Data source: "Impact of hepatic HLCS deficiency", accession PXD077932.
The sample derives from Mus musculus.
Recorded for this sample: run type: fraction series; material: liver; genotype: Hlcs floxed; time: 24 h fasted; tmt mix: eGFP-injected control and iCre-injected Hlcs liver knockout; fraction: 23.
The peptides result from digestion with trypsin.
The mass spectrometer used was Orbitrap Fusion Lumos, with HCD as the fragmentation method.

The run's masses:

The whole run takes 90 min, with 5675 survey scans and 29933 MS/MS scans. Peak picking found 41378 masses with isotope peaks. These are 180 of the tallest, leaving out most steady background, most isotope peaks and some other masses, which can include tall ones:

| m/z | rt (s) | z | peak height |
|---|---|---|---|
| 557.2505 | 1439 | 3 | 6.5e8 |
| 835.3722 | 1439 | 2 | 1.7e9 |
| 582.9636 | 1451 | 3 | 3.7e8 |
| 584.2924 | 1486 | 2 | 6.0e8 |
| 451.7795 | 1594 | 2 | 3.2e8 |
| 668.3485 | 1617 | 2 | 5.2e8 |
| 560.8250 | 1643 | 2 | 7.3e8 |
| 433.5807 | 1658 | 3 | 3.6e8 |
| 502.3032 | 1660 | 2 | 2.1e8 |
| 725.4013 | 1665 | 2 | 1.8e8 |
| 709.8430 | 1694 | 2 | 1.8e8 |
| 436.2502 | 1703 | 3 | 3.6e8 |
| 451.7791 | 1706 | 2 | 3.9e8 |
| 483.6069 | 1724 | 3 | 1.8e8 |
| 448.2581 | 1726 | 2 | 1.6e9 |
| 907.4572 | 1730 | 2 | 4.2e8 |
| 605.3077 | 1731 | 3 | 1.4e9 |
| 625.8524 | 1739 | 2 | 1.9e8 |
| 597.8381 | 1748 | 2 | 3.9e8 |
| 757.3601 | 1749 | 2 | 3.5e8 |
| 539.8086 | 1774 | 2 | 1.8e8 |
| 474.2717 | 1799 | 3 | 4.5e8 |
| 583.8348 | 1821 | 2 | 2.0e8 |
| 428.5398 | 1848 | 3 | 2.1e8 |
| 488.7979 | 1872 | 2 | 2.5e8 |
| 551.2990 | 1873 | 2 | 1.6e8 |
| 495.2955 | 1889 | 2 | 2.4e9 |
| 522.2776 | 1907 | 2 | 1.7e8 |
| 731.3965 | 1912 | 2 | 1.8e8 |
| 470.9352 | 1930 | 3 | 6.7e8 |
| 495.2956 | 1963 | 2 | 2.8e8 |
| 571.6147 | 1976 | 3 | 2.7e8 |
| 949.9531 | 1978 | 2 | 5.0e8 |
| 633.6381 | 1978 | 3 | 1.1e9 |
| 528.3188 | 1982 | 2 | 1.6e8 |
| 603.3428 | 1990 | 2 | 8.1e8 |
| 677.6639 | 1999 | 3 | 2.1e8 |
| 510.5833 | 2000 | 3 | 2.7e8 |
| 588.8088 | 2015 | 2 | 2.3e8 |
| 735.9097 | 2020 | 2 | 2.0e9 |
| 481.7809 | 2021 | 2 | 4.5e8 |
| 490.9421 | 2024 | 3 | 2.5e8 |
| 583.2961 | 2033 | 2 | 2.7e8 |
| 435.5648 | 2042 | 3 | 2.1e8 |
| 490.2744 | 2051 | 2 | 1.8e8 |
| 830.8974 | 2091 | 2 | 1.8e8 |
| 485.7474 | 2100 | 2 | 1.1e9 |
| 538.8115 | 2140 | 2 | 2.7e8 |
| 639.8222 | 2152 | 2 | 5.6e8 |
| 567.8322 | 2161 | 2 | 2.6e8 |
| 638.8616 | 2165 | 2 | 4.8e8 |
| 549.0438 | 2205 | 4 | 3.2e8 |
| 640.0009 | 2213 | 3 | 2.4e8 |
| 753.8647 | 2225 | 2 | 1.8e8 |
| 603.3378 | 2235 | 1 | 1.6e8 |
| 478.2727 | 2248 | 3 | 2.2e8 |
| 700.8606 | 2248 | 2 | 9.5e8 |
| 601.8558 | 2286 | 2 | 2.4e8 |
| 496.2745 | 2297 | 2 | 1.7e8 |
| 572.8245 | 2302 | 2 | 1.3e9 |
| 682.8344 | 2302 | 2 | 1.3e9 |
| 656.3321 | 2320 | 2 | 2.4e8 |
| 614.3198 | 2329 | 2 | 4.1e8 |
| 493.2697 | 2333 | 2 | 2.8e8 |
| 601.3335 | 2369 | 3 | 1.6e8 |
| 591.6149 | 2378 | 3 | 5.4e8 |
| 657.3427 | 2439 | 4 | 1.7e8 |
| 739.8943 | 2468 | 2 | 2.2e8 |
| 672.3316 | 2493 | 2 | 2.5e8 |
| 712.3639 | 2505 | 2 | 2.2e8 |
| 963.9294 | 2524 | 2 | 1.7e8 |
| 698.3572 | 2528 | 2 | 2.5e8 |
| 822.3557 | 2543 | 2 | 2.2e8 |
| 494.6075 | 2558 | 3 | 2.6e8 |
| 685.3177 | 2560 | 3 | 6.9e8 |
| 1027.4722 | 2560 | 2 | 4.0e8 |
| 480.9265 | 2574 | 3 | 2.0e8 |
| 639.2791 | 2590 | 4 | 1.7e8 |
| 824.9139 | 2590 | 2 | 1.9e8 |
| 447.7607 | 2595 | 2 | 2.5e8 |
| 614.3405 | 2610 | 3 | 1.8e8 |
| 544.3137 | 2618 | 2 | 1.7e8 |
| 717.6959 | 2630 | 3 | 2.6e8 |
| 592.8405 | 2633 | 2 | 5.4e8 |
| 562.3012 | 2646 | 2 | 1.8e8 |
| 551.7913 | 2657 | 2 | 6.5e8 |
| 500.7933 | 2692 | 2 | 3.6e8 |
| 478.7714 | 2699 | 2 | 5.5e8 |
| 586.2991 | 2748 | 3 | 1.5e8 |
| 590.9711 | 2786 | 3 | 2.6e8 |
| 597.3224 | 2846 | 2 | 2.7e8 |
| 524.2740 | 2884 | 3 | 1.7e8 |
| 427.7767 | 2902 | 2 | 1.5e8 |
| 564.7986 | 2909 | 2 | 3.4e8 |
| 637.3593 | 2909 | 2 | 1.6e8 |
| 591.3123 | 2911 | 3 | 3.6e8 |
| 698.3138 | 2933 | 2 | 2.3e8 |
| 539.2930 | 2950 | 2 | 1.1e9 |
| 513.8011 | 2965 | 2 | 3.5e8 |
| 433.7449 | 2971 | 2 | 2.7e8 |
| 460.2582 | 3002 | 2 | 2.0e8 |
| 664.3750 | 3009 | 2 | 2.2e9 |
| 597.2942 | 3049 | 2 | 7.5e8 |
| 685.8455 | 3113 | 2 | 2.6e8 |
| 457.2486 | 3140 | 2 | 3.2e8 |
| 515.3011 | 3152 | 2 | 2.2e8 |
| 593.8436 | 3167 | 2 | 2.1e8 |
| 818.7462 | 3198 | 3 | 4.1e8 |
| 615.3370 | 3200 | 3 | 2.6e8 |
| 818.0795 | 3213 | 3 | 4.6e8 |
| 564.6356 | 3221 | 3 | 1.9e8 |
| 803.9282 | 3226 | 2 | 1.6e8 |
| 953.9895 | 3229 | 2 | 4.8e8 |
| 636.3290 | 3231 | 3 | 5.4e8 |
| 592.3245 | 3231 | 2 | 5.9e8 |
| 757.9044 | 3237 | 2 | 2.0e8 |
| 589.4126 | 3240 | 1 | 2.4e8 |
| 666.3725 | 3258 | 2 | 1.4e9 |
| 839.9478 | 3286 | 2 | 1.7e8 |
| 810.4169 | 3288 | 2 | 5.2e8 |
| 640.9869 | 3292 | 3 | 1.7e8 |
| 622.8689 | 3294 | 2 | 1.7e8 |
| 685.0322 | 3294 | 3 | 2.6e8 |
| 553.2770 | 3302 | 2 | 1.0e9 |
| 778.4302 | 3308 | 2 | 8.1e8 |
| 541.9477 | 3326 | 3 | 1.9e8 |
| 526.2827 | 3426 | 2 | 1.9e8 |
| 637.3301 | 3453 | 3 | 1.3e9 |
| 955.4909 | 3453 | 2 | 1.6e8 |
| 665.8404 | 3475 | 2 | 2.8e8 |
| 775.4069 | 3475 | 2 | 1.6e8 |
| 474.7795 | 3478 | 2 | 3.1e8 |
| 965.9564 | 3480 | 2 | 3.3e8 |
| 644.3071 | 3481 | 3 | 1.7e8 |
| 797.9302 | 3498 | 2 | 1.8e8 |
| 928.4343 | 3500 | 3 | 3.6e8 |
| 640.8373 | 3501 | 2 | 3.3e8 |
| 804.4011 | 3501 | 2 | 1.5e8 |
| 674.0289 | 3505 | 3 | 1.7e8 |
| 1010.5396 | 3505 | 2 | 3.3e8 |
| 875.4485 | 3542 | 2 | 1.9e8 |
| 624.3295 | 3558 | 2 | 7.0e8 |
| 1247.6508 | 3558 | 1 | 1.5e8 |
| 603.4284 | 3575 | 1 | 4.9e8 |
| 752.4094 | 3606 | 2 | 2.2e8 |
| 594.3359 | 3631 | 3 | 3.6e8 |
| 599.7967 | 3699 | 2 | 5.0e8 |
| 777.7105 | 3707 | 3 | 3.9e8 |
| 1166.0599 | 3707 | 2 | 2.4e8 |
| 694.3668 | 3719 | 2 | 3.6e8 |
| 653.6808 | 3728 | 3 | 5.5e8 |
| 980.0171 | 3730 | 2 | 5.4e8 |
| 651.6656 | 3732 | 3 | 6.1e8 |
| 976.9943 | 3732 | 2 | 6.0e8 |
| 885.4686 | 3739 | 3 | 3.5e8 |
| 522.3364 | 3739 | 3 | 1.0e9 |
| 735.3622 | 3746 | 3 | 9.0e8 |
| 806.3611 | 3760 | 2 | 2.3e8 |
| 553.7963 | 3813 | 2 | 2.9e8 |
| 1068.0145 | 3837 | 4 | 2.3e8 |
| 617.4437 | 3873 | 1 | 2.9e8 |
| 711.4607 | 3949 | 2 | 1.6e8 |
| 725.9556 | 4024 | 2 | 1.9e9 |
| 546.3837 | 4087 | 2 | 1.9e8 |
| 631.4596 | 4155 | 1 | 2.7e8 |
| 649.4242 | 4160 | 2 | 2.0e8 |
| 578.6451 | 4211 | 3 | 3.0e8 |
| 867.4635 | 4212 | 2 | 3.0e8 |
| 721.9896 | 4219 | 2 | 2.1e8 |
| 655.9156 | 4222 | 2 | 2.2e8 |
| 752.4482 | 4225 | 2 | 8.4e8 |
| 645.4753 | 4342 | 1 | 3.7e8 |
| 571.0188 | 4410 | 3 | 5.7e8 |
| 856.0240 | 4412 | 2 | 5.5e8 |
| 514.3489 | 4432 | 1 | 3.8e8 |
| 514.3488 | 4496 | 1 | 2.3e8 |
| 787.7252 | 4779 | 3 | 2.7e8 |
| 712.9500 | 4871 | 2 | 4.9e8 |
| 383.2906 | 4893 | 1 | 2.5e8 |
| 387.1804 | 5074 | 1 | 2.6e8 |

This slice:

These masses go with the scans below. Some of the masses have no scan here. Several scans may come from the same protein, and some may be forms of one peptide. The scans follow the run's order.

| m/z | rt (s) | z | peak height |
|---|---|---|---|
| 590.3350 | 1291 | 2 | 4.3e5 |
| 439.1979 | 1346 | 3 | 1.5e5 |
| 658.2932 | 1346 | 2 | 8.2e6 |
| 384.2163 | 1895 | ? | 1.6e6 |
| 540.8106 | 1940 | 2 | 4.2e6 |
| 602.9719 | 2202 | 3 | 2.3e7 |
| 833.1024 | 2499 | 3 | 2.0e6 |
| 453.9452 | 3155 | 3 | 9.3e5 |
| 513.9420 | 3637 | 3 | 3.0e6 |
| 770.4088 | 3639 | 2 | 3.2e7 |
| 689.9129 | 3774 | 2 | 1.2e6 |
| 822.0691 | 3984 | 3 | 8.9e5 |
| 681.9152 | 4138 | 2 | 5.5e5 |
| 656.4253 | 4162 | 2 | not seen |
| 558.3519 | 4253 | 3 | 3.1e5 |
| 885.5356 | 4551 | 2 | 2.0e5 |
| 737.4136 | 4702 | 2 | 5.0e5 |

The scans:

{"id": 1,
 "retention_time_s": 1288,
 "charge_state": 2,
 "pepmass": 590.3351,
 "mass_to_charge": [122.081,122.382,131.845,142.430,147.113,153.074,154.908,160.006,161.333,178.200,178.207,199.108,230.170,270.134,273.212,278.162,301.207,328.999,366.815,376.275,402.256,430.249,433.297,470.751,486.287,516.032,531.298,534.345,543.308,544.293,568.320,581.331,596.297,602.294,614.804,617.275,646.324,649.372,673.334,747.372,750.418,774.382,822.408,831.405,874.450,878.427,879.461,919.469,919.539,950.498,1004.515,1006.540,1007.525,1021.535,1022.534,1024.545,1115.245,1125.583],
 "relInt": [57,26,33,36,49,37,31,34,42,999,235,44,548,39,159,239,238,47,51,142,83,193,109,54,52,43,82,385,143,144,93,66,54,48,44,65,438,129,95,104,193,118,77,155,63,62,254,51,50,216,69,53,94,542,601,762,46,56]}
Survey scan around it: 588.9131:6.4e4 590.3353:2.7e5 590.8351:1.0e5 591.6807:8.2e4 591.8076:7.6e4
Identified fragments:
376.28,y1
433.30,y2
534.35,y3
649.37,y4
750.42,y5
879.46,y6
301.21,b1
430.25,b2
531.30,b3
646.32,b4
747.37,b5
273.21,a1
402.26,a2
581.33,precursor-H2O++
230.17,whole tag
Proposed peptide: (+229.16)-AETDTGK(+229.16) (99%)
Protein: Serine--tRNA ligase, mitochondrial (Sars2, Q9JJL8)

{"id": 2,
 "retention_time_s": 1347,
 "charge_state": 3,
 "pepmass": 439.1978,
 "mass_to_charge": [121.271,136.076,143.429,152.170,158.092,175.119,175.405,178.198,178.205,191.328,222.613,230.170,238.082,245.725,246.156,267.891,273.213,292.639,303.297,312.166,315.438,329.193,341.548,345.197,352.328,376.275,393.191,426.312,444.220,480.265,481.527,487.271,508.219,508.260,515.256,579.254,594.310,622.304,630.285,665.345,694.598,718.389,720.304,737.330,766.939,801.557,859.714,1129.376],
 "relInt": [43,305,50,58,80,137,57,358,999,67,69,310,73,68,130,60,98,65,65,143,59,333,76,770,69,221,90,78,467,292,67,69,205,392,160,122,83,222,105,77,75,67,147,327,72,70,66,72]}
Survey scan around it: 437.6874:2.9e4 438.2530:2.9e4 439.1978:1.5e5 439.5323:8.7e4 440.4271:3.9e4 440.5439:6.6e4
Identified fragments:
175.12,y1
246.16,y2
393.19,y3
508.22,y4
579.25,y5
345.20,b1
508.26,b2
622.30,b3
737.33,b4
158.09,y1-NH3
329.19,y3-CH4SO
444.22,y4-CH4SO
515.26,y5-CH4SO
630.29,y6-CH4SO
720.30,b4-NH3
480.27,a2
594.31,a3
136.08,Imm-Y
230.17,whole tag
Proposed peptide: (+229.16)-DYNDADM(+15.99)AR (99%)
Protein: LRP chaperone MESD (Mesd, Q9ERE7)

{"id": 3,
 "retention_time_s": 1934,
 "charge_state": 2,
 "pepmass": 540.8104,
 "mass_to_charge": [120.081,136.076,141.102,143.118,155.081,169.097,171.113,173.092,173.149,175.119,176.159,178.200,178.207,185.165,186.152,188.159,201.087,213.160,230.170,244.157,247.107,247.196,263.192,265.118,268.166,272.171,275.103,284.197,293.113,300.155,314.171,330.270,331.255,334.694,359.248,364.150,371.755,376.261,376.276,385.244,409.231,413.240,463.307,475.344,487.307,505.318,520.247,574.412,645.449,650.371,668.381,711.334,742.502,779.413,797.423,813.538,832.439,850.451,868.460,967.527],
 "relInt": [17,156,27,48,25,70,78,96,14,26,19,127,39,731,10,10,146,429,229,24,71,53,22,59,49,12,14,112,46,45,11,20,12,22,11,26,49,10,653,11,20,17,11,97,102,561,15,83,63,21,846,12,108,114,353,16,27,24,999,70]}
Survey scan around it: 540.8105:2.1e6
Identified fragments:
376.28,y1
505.32,y2
668.38,y3
797.42,y4
868.46,y5
967.53,y6
213.16,b2
284.20,b3
413.24,b4
359.25,y1-NH3
487.31,y2-H2O
650.37,y3-H2O
779.41,y4-H2O
850.45,y5-H2O
185.17,a2
385.24,a4
143.12,int. VA-CO
171.11,int. VA
173.09,int. AE-CO
201.09,int. AE
265.12,int. EY-CO
275.10,int. EY-H2O
293.11,int. EY
300.16,int. VAE
364.15,int. AEY
136.08,Imm-Y
230.17,whole tag
Proposed peptide: IVAEYEK(+229.16) (99%)
Protein: Transforming acidic coiled-coil-containing protein 1 (Tacc1, Q6Y685) (or a close relative)

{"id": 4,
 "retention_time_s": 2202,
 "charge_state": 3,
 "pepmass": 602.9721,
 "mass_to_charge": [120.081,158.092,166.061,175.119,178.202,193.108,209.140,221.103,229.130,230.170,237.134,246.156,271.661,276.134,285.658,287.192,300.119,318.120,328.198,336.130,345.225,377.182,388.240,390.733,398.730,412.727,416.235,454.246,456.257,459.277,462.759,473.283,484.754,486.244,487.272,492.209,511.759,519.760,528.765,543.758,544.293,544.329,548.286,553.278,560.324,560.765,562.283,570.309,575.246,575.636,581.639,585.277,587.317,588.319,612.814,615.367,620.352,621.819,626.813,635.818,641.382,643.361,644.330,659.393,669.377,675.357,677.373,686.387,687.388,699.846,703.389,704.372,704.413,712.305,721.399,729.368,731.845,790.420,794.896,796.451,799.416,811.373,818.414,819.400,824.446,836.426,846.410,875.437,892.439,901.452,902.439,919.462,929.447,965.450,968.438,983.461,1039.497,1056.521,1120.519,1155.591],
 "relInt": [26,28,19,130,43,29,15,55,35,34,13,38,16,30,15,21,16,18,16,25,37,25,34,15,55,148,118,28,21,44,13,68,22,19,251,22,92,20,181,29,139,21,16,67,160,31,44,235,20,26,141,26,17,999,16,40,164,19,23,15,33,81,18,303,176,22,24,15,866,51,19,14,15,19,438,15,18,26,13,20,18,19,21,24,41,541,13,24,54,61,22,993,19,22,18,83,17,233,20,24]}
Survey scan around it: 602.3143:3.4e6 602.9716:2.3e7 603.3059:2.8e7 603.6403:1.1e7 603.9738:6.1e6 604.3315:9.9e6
Identified fragments:
175.12,y1
246.16,y2
345.23,y3
473.28,y4
620.35,y5
721.40,y6
836.43,y7
983.46,y8
1120.52,y9
560.77,y9++
287.19,b1
416.24,b2
487.27,b3
588.32,b4
687.39,b5
824.45,b6
412.73,b6++
486.24,b7++
543.76,b8++
731.85,b11++
158.09,y1-NH3
229.13,y2-NH3
328.20,y3-NH3
456.26,y4-NH3
703.39,y6-H2O
704.37,y6-NH3
818.41,y7-H2O
819.40,y7-NH3
919.46,y8-CH4SO
965.45,y8-H2O
1056.52,y9-CH4SO
528.77,y9-CH4SO++
1155.59,y10-CH4SO
570.31,b4-H2O
669.38,b5-H2O
585.28,b9-H2O++
388.24,a2
459.28,a3
560.32,a4
659.39,a5
796.45,a6
581.64,precursor-CH4SO+++
209.14,int. VH-CO
237.13,int. VH
276.13,int. FQ
377.18,int. TFQ
492.21,int. DTFQ
120.08,Imm-F
230.17,whole tag
Proposed peptide: (+229.16)-GEATVHM(+15.99)DTFQVAR (99%)
Protein: PTB-containing, cubilin and LRP1-interacting protein (Pid1, Q3UBG2)

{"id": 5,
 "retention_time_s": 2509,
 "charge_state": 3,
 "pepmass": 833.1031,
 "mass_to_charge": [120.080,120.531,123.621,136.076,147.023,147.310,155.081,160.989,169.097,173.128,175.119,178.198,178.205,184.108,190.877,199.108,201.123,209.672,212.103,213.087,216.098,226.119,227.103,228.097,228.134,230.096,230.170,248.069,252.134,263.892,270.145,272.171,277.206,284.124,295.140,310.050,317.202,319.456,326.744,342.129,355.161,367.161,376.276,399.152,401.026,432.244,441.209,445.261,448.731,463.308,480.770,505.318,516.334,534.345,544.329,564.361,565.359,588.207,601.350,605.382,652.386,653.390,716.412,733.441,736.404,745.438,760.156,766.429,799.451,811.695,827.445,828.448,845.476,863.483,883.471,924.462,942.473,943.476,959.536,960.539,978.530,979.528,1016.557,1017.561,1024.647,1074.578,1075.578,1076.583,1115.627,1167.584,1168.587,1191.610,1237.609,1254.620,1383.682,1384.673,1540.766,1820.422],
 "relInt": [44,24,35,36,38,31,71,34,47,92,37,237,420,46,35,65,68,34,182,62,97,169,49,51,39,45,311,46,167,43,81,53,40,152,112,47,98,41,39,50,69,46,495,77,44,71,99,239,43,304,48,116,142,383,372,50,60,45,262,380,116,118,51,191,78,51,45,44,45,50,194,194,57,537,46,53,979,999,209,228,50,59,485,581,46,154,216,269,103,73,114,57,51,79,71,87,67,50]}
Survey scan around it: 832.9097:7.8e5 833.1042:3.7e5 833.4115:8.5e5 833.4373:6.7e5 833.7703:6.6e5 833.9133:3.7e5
Identified fragments:
376.28,y1
463.31,y2
534.35,y3
605.38,y4
733.44,y5
959.54,y7
1016.56,y8
1115.63,y9
317.20,b1
445.26,b2
544.33,b3
601.35,b4
827.45,b6
942.47,b7
1167.58,b9
1254.62,b10
716.41,y5-NH3
924.46,b7-H2O
516.33,a3
799.45,a6
284.12,int. GPE
342.13,int. PED
355.16,int. PEQ
399.15,int. GPED
441.21,int. PQSQ
230.17,whole tag
828.45,b6 isotope
943.48,b7 isotope
960.54,y7 isotope
1017.56,y8 isotope
Proposed peptide: (+229.16)-SQVGPEDPQSQVGPEQAASK(+229.16) (99%)
Protein: Opioid growth factor receptor (Ogfr, Q99PG2)

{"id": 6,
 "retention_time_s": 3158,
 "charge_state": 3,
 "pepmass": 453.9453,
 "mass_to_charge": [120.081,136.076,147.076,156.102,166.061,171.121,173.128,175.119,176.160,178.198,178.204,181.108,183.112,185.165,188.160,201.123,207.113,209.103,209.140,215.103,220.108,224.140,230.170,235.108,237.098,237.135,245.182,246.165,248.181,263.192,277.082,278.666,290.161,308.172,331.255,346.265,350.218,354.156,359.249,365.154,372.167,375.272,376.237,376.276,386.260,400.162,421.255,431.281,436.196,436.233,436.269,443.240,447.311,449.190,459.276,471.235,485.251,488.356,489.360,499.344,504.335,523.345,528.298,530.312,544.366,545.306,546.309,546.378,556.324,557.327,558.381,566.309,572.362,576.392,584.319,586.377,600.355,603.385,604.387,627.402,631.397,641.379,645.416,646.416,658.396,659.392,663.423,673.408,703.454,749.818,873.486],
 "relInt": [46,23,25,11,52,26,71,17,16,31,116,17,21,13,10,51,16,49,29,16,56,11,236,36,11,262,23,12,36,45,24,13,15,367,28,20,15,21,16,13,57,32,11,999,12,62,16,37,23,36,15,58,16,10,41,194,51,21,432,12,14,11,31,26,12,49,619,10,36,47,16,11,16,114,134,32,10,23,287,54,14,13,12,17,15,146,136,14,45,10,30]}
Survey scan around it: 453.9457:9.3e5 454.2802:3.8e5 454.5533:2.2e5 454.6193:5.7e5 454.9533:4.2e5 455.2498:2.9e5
Identified fragments:
376.28,y1
489.36,y2
245.18,y2++
576.39,y3
663.42,y4
237.14,b2
308.17,b3
471.24,b4
584.32,b5
436.23,b8++
359.25,y1-NH3
558.38,y3-H2O
645.42,y4-H2O
290.16,b3-H2O
566.31,b5-H2O
209.14,a2
443.24,a4
556.32,a5
173.13,int. IS-CO
181.11,int. HA-CO
183.11,int. IS-H2O
201.12,int. IS
207.11,int. AY-CO
209.10,int. HA
235.11,int. AY
372.17,int. HAY
485.25,int. HAYI
136.08,Imm-Y
230.17,whole tag
Proposed peptide: VHAYIISSLK(+229.16) (99%)
Protein: EH domain-containing protein 3 (Ehd3, Q9QXY6) (or a close relative)

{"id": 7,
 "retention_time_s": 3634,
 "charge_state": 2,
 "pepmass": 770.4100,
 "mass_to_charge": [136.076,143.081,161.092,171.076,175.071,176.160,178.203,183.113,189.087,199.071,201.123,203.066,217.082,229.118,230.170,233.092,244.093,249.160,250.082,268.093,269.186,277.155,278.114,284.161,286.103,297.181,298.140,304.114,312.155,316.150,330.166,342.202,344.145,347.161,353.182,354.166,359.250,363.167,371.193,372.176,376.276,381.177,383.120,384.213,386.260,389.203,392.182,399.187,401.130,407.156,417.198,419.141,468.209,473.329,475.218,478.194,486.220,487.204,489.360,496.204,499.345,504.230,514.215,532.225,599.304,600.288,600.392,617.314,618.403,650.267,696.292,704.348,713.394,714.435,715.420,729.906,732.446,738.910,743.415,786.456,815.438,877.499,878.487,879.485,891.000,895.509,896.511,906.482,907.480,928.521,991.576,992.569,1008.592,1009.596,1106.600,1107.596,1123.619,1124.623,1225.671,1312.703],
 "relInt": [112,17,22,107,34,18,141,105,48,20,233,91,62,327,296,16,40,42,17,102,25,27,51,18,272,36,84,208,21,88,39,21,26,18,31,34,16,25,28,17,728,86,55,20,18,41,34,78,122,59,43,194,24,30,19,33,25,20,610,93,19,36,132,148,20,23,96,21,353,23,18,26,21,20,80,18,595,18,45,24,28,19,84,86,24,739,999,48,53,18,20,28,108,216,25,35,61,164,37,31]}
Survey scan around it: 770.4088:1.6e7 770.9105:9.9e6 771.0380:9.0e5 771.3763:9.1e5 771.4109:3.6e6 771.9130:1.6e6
Identified fragments:
376.28,y1
489.36,y2
618.40,y3
732.45,y4
895.51,y5
1008.59,y6
1123.62,y7
229.12,b2
316.15,b3
417.20,b4
532.23,b5
359.25,y1-NH3
600.39,y3-H2O
714.44,y4-H2O
715.42,y4-NH3
877.50,y5-H2O
878.49,y5-NH3
991.58,y6-NH3
1106.60,y7-NH3
298.14,b3-H2O
399.19,b4-H2O
514.22,b5-H2O
201.12,a2
389.20,a4
504.23,a5
161.09,int. ST-CO
171.08,int. ST-H2O
175.07,int. DS-CO
189.09,int. ST
199.07,int. TD-H2O
203.07,int. DS
217.08,int. TD
244.09,int. NE
249.16,int. IY-CO
277.16,int. IY
278.11,int. YN
286.10,int. DST-H2O
304.11,int. DST
312.16,int. TDI-H2O
330.17,int. TDI
392.18,int. DIY
407.16,int. YNE
419.14,int. DSTD
136.08,Imm-Y
230.17,whole tag
879.49,y5-NH3 isotope
Proposed peptide: LDSTDIYNELK(+229.16) (99%)
Protein: Tripeptidyl-peptidase 2 (Tpp2, Q64514)

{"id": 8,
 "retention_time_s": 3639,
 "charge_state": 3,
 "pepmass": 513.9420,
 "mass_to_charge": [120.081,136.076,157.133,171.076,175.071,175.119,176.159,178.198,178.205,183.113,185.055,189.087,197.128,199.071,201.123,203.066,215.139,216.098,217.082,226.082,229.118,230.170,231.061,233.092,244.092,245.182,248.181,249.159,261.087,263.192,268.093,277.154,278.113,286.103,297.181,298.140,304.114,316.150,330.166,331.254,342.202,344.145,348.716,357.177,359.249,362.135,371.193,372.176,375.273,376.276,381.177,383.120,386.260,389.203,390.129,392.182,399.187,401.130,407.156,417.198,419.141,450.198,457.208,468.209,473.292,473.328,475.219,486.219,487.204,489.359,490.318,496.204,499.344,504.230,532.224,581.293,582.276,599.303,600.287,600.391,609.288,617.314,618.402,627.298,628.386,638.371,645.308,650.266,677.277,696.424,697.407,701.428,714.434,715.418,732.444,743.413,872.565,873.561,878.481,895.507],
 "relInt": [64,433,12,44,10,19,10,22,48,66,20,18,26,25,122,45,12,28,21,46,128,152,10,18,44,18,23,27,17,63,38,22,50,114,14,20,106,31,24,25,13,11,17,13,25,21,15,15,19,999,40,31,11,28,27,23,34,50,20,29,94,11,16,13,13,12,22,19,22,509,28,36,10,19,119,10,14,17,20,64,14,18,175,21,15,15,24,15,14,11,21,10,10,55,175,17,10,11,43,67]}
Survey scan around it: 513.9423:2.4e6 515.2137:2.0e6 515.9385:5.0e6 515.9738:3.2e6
The same neutral mass as scan 7, in a different charge state and at about the same time. Shared peaks include scan 7's b3, b4, b5, y1, y2, y3, y4 and y5.
Identified fragments:
376.28,y1
489.36,y2
245.18,y2++
618.40,y3
732.44,y4
895.51,y5
229.12,b2
316.15,b3
417.20,b4
532.22,b5
645.31,b6
359.25,y1-NH3
600.39,y3-H2O
714.43,y4-H2O
715.42,y4-NH3
878.48,y5-NH3
298.14,b3-H2O
399.19,b4-H2O
627.30,b6-H2O
201.12,a2
389.20,a4
504.23,a5
617.31,a6
171.08,int. ST-H2O
175.07,int. DS-CO
185.06,int. DS-H2O
189.09,int. ST
199.07,int. TD-H2O
203.07,int. DS
216.10,int. NE-CO
217.08,int. TD
226.08,int. NE-H2O
244.09,int. NE
249.16,int. IY-CO
277.15,int. IY
278.11,int. YN
286.10,int. DST-H2O
304.11,int. DST
330.17,int. TDI
357.18,int. NEL
392.18,int. DIY
407.16,int. YNE
419.14,int. DSTD
136.08,Imm-Y
230.17,whole tag
Proposed peptide: LDSTDIYNELK(+229.16) (99%)
Protein: Tripeptidyl-peptidase 2 (Tpp2, Q64514)

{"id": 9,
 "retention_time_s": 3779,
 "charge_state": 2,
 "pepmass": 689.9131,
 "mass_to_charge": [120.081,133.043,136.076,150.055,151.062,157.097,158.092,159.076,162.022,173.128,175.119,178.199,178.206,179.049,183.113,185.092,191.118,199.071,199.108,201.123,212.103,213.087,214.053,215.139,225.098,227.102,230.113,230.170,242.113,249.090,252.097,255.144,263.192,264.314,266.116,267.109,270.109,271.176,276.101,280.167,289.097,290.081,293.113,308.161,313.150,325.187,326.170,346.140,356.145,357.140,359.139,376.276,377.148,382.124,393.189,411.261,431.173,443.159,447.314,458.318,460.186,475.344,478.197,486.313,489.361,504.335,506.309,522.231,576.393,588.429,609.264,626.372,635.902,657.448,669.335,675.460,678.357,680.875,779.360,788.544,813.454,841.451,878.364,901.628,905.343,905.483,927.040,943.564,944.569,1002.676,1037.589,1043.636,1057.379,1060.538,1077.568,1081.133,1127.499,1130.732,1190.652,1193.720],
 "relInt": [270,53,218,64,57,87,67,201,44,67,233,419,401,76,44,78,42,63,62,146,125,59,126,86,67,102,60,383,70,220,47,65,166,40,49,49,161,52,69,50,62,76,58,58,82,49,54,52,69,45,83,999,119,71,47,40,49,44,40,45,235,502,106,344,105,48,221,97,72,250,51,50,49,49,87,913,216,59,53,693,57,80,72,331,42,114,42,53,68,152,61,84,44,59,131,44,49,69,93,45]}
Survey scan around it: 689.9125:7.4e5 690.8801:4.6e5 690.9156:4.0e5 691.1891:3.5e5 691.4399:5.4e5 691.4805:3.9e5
Identified fragments:
376.28,y1
475.34,y2
588.43,y3
675.46,y4
788.54,y5
901.63,y6
1002.68,y7
1130.73,y8
249.09,b2
377.15,b3
478.20,b4
458.32,y2-NH3
657.45,y4-H2O
185.09,b2-CH4SO
313.15,b3-CH4SO
359.14,b3-H2O
460.19,b4-H2O
230.17,whole tag
Proposed peptide: TM(+15.99)QTLLSLVK(+229.16) (99%)
Protein: Hypoxanthine-guanine phosphoribosyltransferase (Hprt1, P00493)

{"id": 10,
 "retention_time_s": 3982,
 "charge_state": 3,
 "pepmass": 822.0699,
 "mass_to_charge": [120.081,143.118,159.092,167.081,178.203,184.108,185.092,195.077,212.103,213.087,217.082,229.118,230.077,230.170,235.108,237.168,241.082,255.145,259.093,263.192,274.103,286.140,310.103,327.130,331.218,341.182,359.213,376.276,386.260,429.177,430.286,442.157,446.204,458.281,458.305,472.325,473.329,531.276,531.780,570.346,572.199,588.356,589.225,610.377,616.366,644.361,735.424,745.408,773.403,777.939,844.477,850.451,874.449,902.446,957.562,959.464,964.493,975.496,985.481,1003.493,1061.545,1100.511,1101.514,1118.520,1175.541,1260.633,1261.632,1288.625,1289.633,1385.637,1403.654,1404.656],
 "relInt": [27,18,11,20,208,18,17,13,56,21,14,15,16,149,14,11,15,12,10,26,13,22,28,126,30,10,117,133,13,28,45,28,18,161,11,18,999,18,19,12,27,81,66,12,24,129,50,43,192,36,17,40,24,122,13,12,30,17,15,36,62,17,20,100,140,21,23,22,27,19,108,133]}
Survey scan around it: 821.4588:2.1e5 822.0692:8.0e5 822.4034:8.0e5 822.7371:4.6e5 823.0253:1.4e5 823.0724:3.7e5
Identified fragments:
376.28,y1
473.33,y2
237.17,y2++
588.36,y3
735.42,y4
850.45,y5
964.49,y6
1061.55,y7
531.28,y7++
359.21,b1
458.28,b2
644.36,b3
773.40,b4
902.45,b5
1003.49,b6
1118.52,b7
1175.54,b8
1288.63,b9
1403.65,b10
570.35,y3-H2O
985.48,b6-H2O
1100.51,b7-H2O
1385.64,b10-H2O
331.22,a1
430.29,a2
616.37,a3
745.41,a4
874.45,a5
975.50,a6
1260.63,a9
184.11,int. PN-CO
185.09,int. DP-CO
212.10,int. PN
213.09,int. DP
217.08,int. TD
229.12,int. LD
230.08,int. ND
241.08,int. EE-H2O
259.09,int. EE
274.10,int. TDG
286.14,int. DGL
327.13,int. DPN
442.16,int. DPND
589.23,int. PNDFD
120.08,Imm-F
159.09,Imm-W
230.17,whole tag
531.78,y7++ isotope
1101.51,b7-H2O isotope
1261.63,a9 isotope
1289.63,b9 isotope
1404.66,b10 isotope
Proposed peptide: (+229.16)-EVWEETDGLDPNDFDPK(+229.16) (99%)
Protein: Nucleobindin-2 (Nucb2, P81117)

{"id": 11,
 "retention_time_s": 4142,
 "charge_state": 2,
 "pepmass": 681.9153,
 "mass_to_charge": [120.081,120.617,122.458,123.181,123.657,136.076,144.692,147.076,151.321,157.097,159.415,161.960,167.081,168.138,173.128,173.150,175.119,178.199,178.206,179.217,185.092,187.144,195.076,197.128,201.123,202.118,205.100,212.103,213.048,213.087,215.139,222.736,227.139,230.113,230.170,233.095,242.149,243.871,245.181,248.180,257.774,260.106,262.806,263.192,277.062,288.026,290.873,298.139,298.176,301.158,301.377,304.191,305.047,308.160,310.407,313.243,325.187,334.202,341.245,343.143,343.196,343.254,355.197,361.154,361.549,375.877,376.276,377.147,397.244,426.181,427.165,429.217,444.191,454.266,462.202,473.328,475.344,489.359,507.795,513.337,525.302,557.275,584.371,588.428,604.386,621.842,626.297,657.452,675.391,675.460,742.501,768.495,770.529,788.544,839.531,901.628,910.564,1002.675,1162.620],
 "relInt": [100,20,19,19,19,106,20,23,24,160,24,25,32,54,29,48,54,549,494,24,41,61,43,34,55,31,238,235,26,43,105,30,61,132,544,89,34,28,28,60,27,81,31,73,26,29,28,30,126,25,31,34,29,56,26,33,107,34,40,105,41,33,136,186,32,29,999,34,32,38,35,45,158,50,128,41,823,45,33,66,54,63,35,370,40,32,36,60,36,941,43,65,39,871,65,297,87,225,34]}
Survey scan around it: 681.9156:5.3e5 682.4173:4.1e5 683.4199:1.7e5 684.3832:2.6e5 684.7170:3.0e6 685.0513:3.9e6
Compared with scan 9, the neutral mass is about 16.00 Da lighter. Recurring here: that scan's y1, y2, y3, y4, y5, y6 and y7. Shifted by that mass: that scan's b2 to 233.10, b3 to 361.15, b4 to 462.20.
Identified fragments:
376.28,y1
475.34,y2
588.43,y3
675.46,y4
788.54,y5
901.63,y6
1002.68,y7
233.10,b2
361.15,b3
462.20,b4
657.45,y4-H2O
770.53,y5-H2O
343.14,b3-H2O
444.19,b4-H2O
557.28,b5-H2O
205.10,a2
173.13,int. LS-CO
187.14,int. TL-CO
197.13,int. TL-H2O
201.12,int. LS
202.12,int. QT-CO
212.10,int. QT-H2O
215.14,int. TL
230.11,int. QT
260.11,int. MQ
325.19,int. QTL-H2O
343.20,int. QTL
230.17,whole tag
Proposed peptide: TMQTLLSLVK(+229.16) (99%)
Protein: Hypoxanthine-guanine phosphoribosyltransferase (Hprt1, P00493)

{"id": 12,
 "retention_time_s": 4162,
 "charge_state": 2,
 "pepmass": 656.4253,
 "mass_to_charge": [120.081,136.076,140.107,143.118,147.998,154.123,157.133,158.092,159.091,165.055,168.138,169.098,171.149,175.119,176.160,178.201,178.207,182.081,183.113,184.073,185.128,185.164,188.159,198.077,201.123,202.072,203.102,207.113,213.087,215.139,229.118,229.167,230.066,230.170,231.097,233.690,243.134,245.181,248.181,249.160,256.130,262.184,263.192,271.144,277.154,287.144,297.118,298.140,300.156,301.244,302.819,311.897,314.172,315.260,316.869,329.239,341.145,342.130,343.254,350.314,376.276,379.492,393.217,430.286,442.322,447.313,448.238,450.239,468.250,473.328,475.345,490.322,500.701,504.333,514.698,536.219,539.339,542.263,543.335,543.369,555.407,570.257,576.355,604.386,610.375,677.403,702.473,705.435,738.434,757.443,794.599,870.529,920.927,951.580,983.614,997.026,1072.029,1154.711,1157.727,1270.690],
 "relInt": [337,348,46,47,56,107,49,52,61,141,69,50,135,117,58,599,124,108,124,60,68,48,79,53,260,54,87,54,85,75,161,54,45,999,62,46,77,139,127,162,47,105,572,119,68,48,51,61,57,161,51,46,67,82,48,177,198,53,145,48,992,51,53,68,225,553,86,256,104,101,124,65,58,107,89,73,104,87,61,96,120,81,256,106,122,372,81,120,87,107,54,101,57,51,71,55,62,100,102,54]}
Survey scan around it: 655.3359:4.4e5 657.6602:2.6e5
Identified fragments:
376.28,y1
539.34,y2
610.38,y3
757.44,y4
870.53,y5
983.61,y6
329.24,b1
442.32,b2
555.41,b3
702.47,b4
301.24,a1
120.08,Imm-F
136.08,Imm-Y
230.17,whole tag
Proposed peptide: (+229.16)-VLIFAYK(+229.16) (99%)
Protein: Tripeptidyl-peptidase 2 (Tpp2, Q64514)

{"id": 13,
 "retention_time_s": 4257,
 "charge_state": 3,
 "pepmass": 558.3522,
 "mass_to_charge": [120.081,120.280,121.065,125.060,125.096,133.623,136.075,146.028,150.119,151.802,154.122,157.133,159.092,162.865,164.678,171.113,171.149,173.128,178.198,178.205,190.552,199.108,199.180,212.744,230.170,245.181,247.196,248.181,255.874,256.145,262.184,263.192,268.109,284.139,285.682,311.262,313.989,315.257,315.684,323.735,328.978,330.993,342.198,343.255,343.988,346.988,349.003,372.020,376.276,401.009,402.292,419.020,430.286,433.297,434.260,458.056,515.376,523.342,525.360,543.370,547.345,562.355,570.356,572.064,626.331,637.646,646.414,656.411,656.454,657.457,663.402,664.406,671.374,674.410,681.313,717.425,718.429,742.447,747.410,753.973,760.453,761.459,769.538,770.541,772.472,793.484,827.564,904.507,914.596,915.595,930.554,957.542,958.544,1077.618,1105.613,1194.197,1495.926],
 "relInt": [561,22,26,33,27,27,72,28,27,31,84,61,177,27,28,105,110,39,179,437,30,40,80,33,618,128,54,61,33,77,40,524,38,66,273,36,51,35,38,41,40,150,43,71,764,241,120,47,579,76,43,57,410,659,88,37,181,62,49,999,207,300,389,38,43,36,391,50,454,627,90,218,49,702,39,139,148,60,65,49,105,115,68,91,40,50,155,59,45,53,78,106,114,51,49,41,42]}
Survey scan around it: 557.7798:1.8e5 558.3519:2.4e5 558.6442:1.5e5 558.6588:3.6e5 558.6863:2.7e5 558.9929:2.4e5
Identified fragments:
376.28,y1
562.36,y2
663.40,y3
760.45,y4
904.51,y6
430.29,b2
543.37,b3
656.45,b4
769.54,b5
742.45,y4-H2O
525.36,b3-H2O
402.29,a2
515.38,a3
159.09,Imm-W
230.17,whole tag
Proposed peptide: (+229.16)-SLLLIGSPTWK(+229.16) (98%)
Protein: Phosphatidylinositol-glycan-specific phospholipase D (Gpld1, O70362)

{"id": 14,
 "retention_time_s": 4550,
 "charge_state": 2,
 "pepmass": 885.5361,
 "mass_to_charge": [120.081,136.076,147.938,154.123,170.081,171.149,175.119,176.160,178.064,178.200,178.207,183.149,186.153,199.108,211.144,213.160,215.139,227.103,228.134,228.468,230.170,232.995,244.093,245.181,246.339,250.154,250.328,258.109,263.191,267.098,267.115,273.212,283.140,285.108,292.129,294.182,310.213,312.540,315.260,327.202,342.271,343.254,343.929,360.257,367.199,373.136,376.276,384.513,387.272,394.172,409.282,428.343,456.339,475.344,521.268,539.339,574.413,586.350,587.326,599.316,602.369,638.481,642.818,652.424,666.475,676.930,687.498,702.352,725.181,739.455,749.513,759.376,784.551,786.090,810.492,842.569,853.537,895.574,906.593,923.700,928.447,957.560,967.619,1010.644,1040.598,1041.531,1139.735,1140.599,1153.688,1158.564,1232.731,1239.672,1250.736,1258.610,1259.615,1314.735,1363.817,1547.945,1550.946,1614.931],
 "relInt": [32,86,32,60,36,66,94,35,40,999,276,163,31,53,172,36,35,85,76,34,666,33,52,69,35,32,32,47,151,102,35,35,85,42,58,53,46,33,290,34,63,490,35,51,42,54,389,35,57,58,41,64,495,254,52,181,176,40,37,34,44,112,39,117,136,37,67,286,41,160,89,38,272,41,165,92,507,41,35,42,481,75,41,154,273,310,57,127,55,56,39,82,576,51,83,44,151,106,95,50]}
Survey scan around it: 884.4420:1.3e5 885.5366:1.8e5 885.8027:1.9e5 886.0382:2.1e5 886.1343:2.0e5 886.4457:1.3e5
Identified fragments:
376.28,y1
539.34,y2
652.42,y3
739.46,y4
810.49,y5
957.56,y6
1314.74,y9
343.25,b1
456.34,b2
666.48,b4
1040.60,y7-CH4SO
1153.69,y8-CH4SO
1250.74,y9-CH4SO
1363.82,y10-CH4SO
749.51,b5-CH4SO
967.62,b7-CH4SO
315.26,a1
428.34,a2
638.48,a4
853.54,precursor-CH4SO++
120.08,Imm-F
136.08,Imm-Y
230.17,whole tag
Proposed peptide: (+229.16)-ILPIM(+15.99)FASLYK(+229.16) (99%)
Protein: Serine/threonine-protein phosphatase 2A 56 kDa regulatory subunit alpha isoform (Ppp2r5a, Q6PD03)

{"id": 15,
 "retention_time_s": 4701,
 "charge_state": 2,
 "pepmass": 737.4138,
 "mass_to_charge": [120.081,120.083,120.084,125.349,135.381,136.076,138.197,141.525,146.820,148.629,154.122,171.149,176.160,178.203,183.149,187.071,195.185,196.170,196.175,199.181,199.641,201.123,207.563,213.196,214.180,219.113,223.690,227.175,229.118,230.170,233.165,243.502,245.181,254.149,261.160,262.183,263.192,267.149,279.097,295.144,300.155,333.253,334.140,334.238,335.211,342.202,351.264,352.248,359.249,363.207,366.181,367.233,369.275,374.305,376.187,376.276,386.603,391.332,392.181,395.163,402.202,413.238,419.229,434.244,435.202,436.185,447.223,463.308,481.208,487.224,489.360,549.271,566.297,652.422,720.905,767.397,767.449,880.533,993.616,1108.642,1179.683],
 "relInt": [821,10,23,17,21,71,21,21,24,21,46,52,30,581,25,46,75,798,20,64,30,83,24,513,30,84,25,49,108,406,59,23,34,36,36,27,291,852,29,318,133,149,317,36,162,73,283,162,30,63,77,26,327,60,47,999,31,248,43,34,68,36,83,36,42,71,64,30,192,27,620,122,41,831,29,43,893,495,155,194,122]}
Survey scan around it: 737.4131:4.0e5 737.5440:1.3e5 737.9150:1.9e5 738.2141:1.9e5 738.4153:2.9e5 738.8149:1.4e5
Identified fragments:
376.28,y1
489.36,y2
652.42,y3
767.45,y4
880.53,y5
993.62,y6
1108.64,y7
1179.68,y8
295.14,b2
366.18,b3
481.21,b4
359.25,y1-NH3
267.15,a2
187.07,int. AD
199.18,int. LL-CO
201.12,int. DL-CO
219.11,int. FA
227.18,int. LL
229.12,int. DL
279.10,int. DY
300.16,int. ADL
334.14,int. FAD
342.20,int. DLL
392.18,int. LDY
413.24,int. ADLL
447.22,int. FADL
120.08,Imm-F
136.08,Imm-Y
230.17,whole tag
Proposed peptide: FFADLLDYIK(+229.16) (99%)
Protein: Hypoxanthine-guanine phosphoribosyltransferase (Hprt1, P00493)

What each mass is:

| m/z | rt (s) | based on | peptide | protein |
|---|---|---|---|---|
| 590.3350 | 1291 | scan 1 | (+229.16)-AETDTGK(+229.16) | Sars2 |
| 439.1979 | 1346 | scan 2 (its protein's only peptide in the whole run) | (+229.16)-DYNDADM(+15.99)AR | Mesd (rests on one peptide) |
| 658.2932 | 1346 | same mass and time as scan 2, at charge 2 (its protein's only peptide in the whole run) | (+229.16)-DYNDADM(+15.99)AR | Mesd (rests on one peptide) |
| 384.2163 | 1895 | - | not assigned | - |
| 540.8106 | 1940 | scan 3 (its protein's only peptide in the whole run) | IVAEYEK(+229.16) | Tacc1 (or a close relative) (rests on one peptide) |
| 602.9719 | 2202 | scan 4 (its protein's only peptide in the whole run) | (+229.16)-GEATVHM(+15.99)DTFQVAR | Pid1 (rests on one peptide) |
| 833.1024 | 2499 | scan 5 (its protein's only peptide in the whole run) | (+229.16)-SQVGPEDPQSQVGPEQAASK(+229.16) | Ogfr (rests on one peptide) |
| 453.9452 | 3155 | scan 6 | VHAYIISSLK(+229.16) | Ehd3 (or a close relative) |
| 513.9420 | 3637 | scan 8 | LDSTDIYNELK(+229.16) | Tpp2 |
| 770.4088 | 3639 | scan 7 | LDSTDIYNELK(+229.16) | Tpp2 |
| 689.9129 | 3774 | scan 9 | TM(+15.99)QTLLSLVK(+229.16) | Hprt1 |
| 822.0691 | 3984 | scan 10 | (+229.16)-EVWEETDGLDPNDFDPK(+229.16) | Nucb2 |
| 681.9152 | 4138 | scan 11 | TMQTLLSLVK(+229.16) | Hprt1 |
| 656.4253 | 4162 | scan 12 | (+229.16)-VLIFAYK(+229.16) | Tpp2 |
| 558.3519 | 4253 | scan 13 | (+229.16)-SLLLIGSPTWK(+229.16) | Gpld1 |
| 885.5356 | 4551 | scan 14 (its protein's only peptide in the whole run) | (+229.16)-ILPIM(+15.99)FASLYK(+229.16) | Ppp2r5a (rests on one peptide) |
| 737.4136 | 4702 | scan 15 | FFADLLDYIK(+229.16) | Hprt1 |

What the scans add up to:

- Scans 7, 8 and 12: 2 peptides of Tripeptidyl-peptidase 2 (Tpp2, Q64514). These scans cover residues 1049-1059 and 1194-1200 of its 1262 residues.
- Scans 9, 11 and 15: 2 peptides of Hypoxanthine-guanine phosphoribosyltransferase (Hprt1, P00493). These scans cover residues 74-83 and 142-151 of its 218 residues.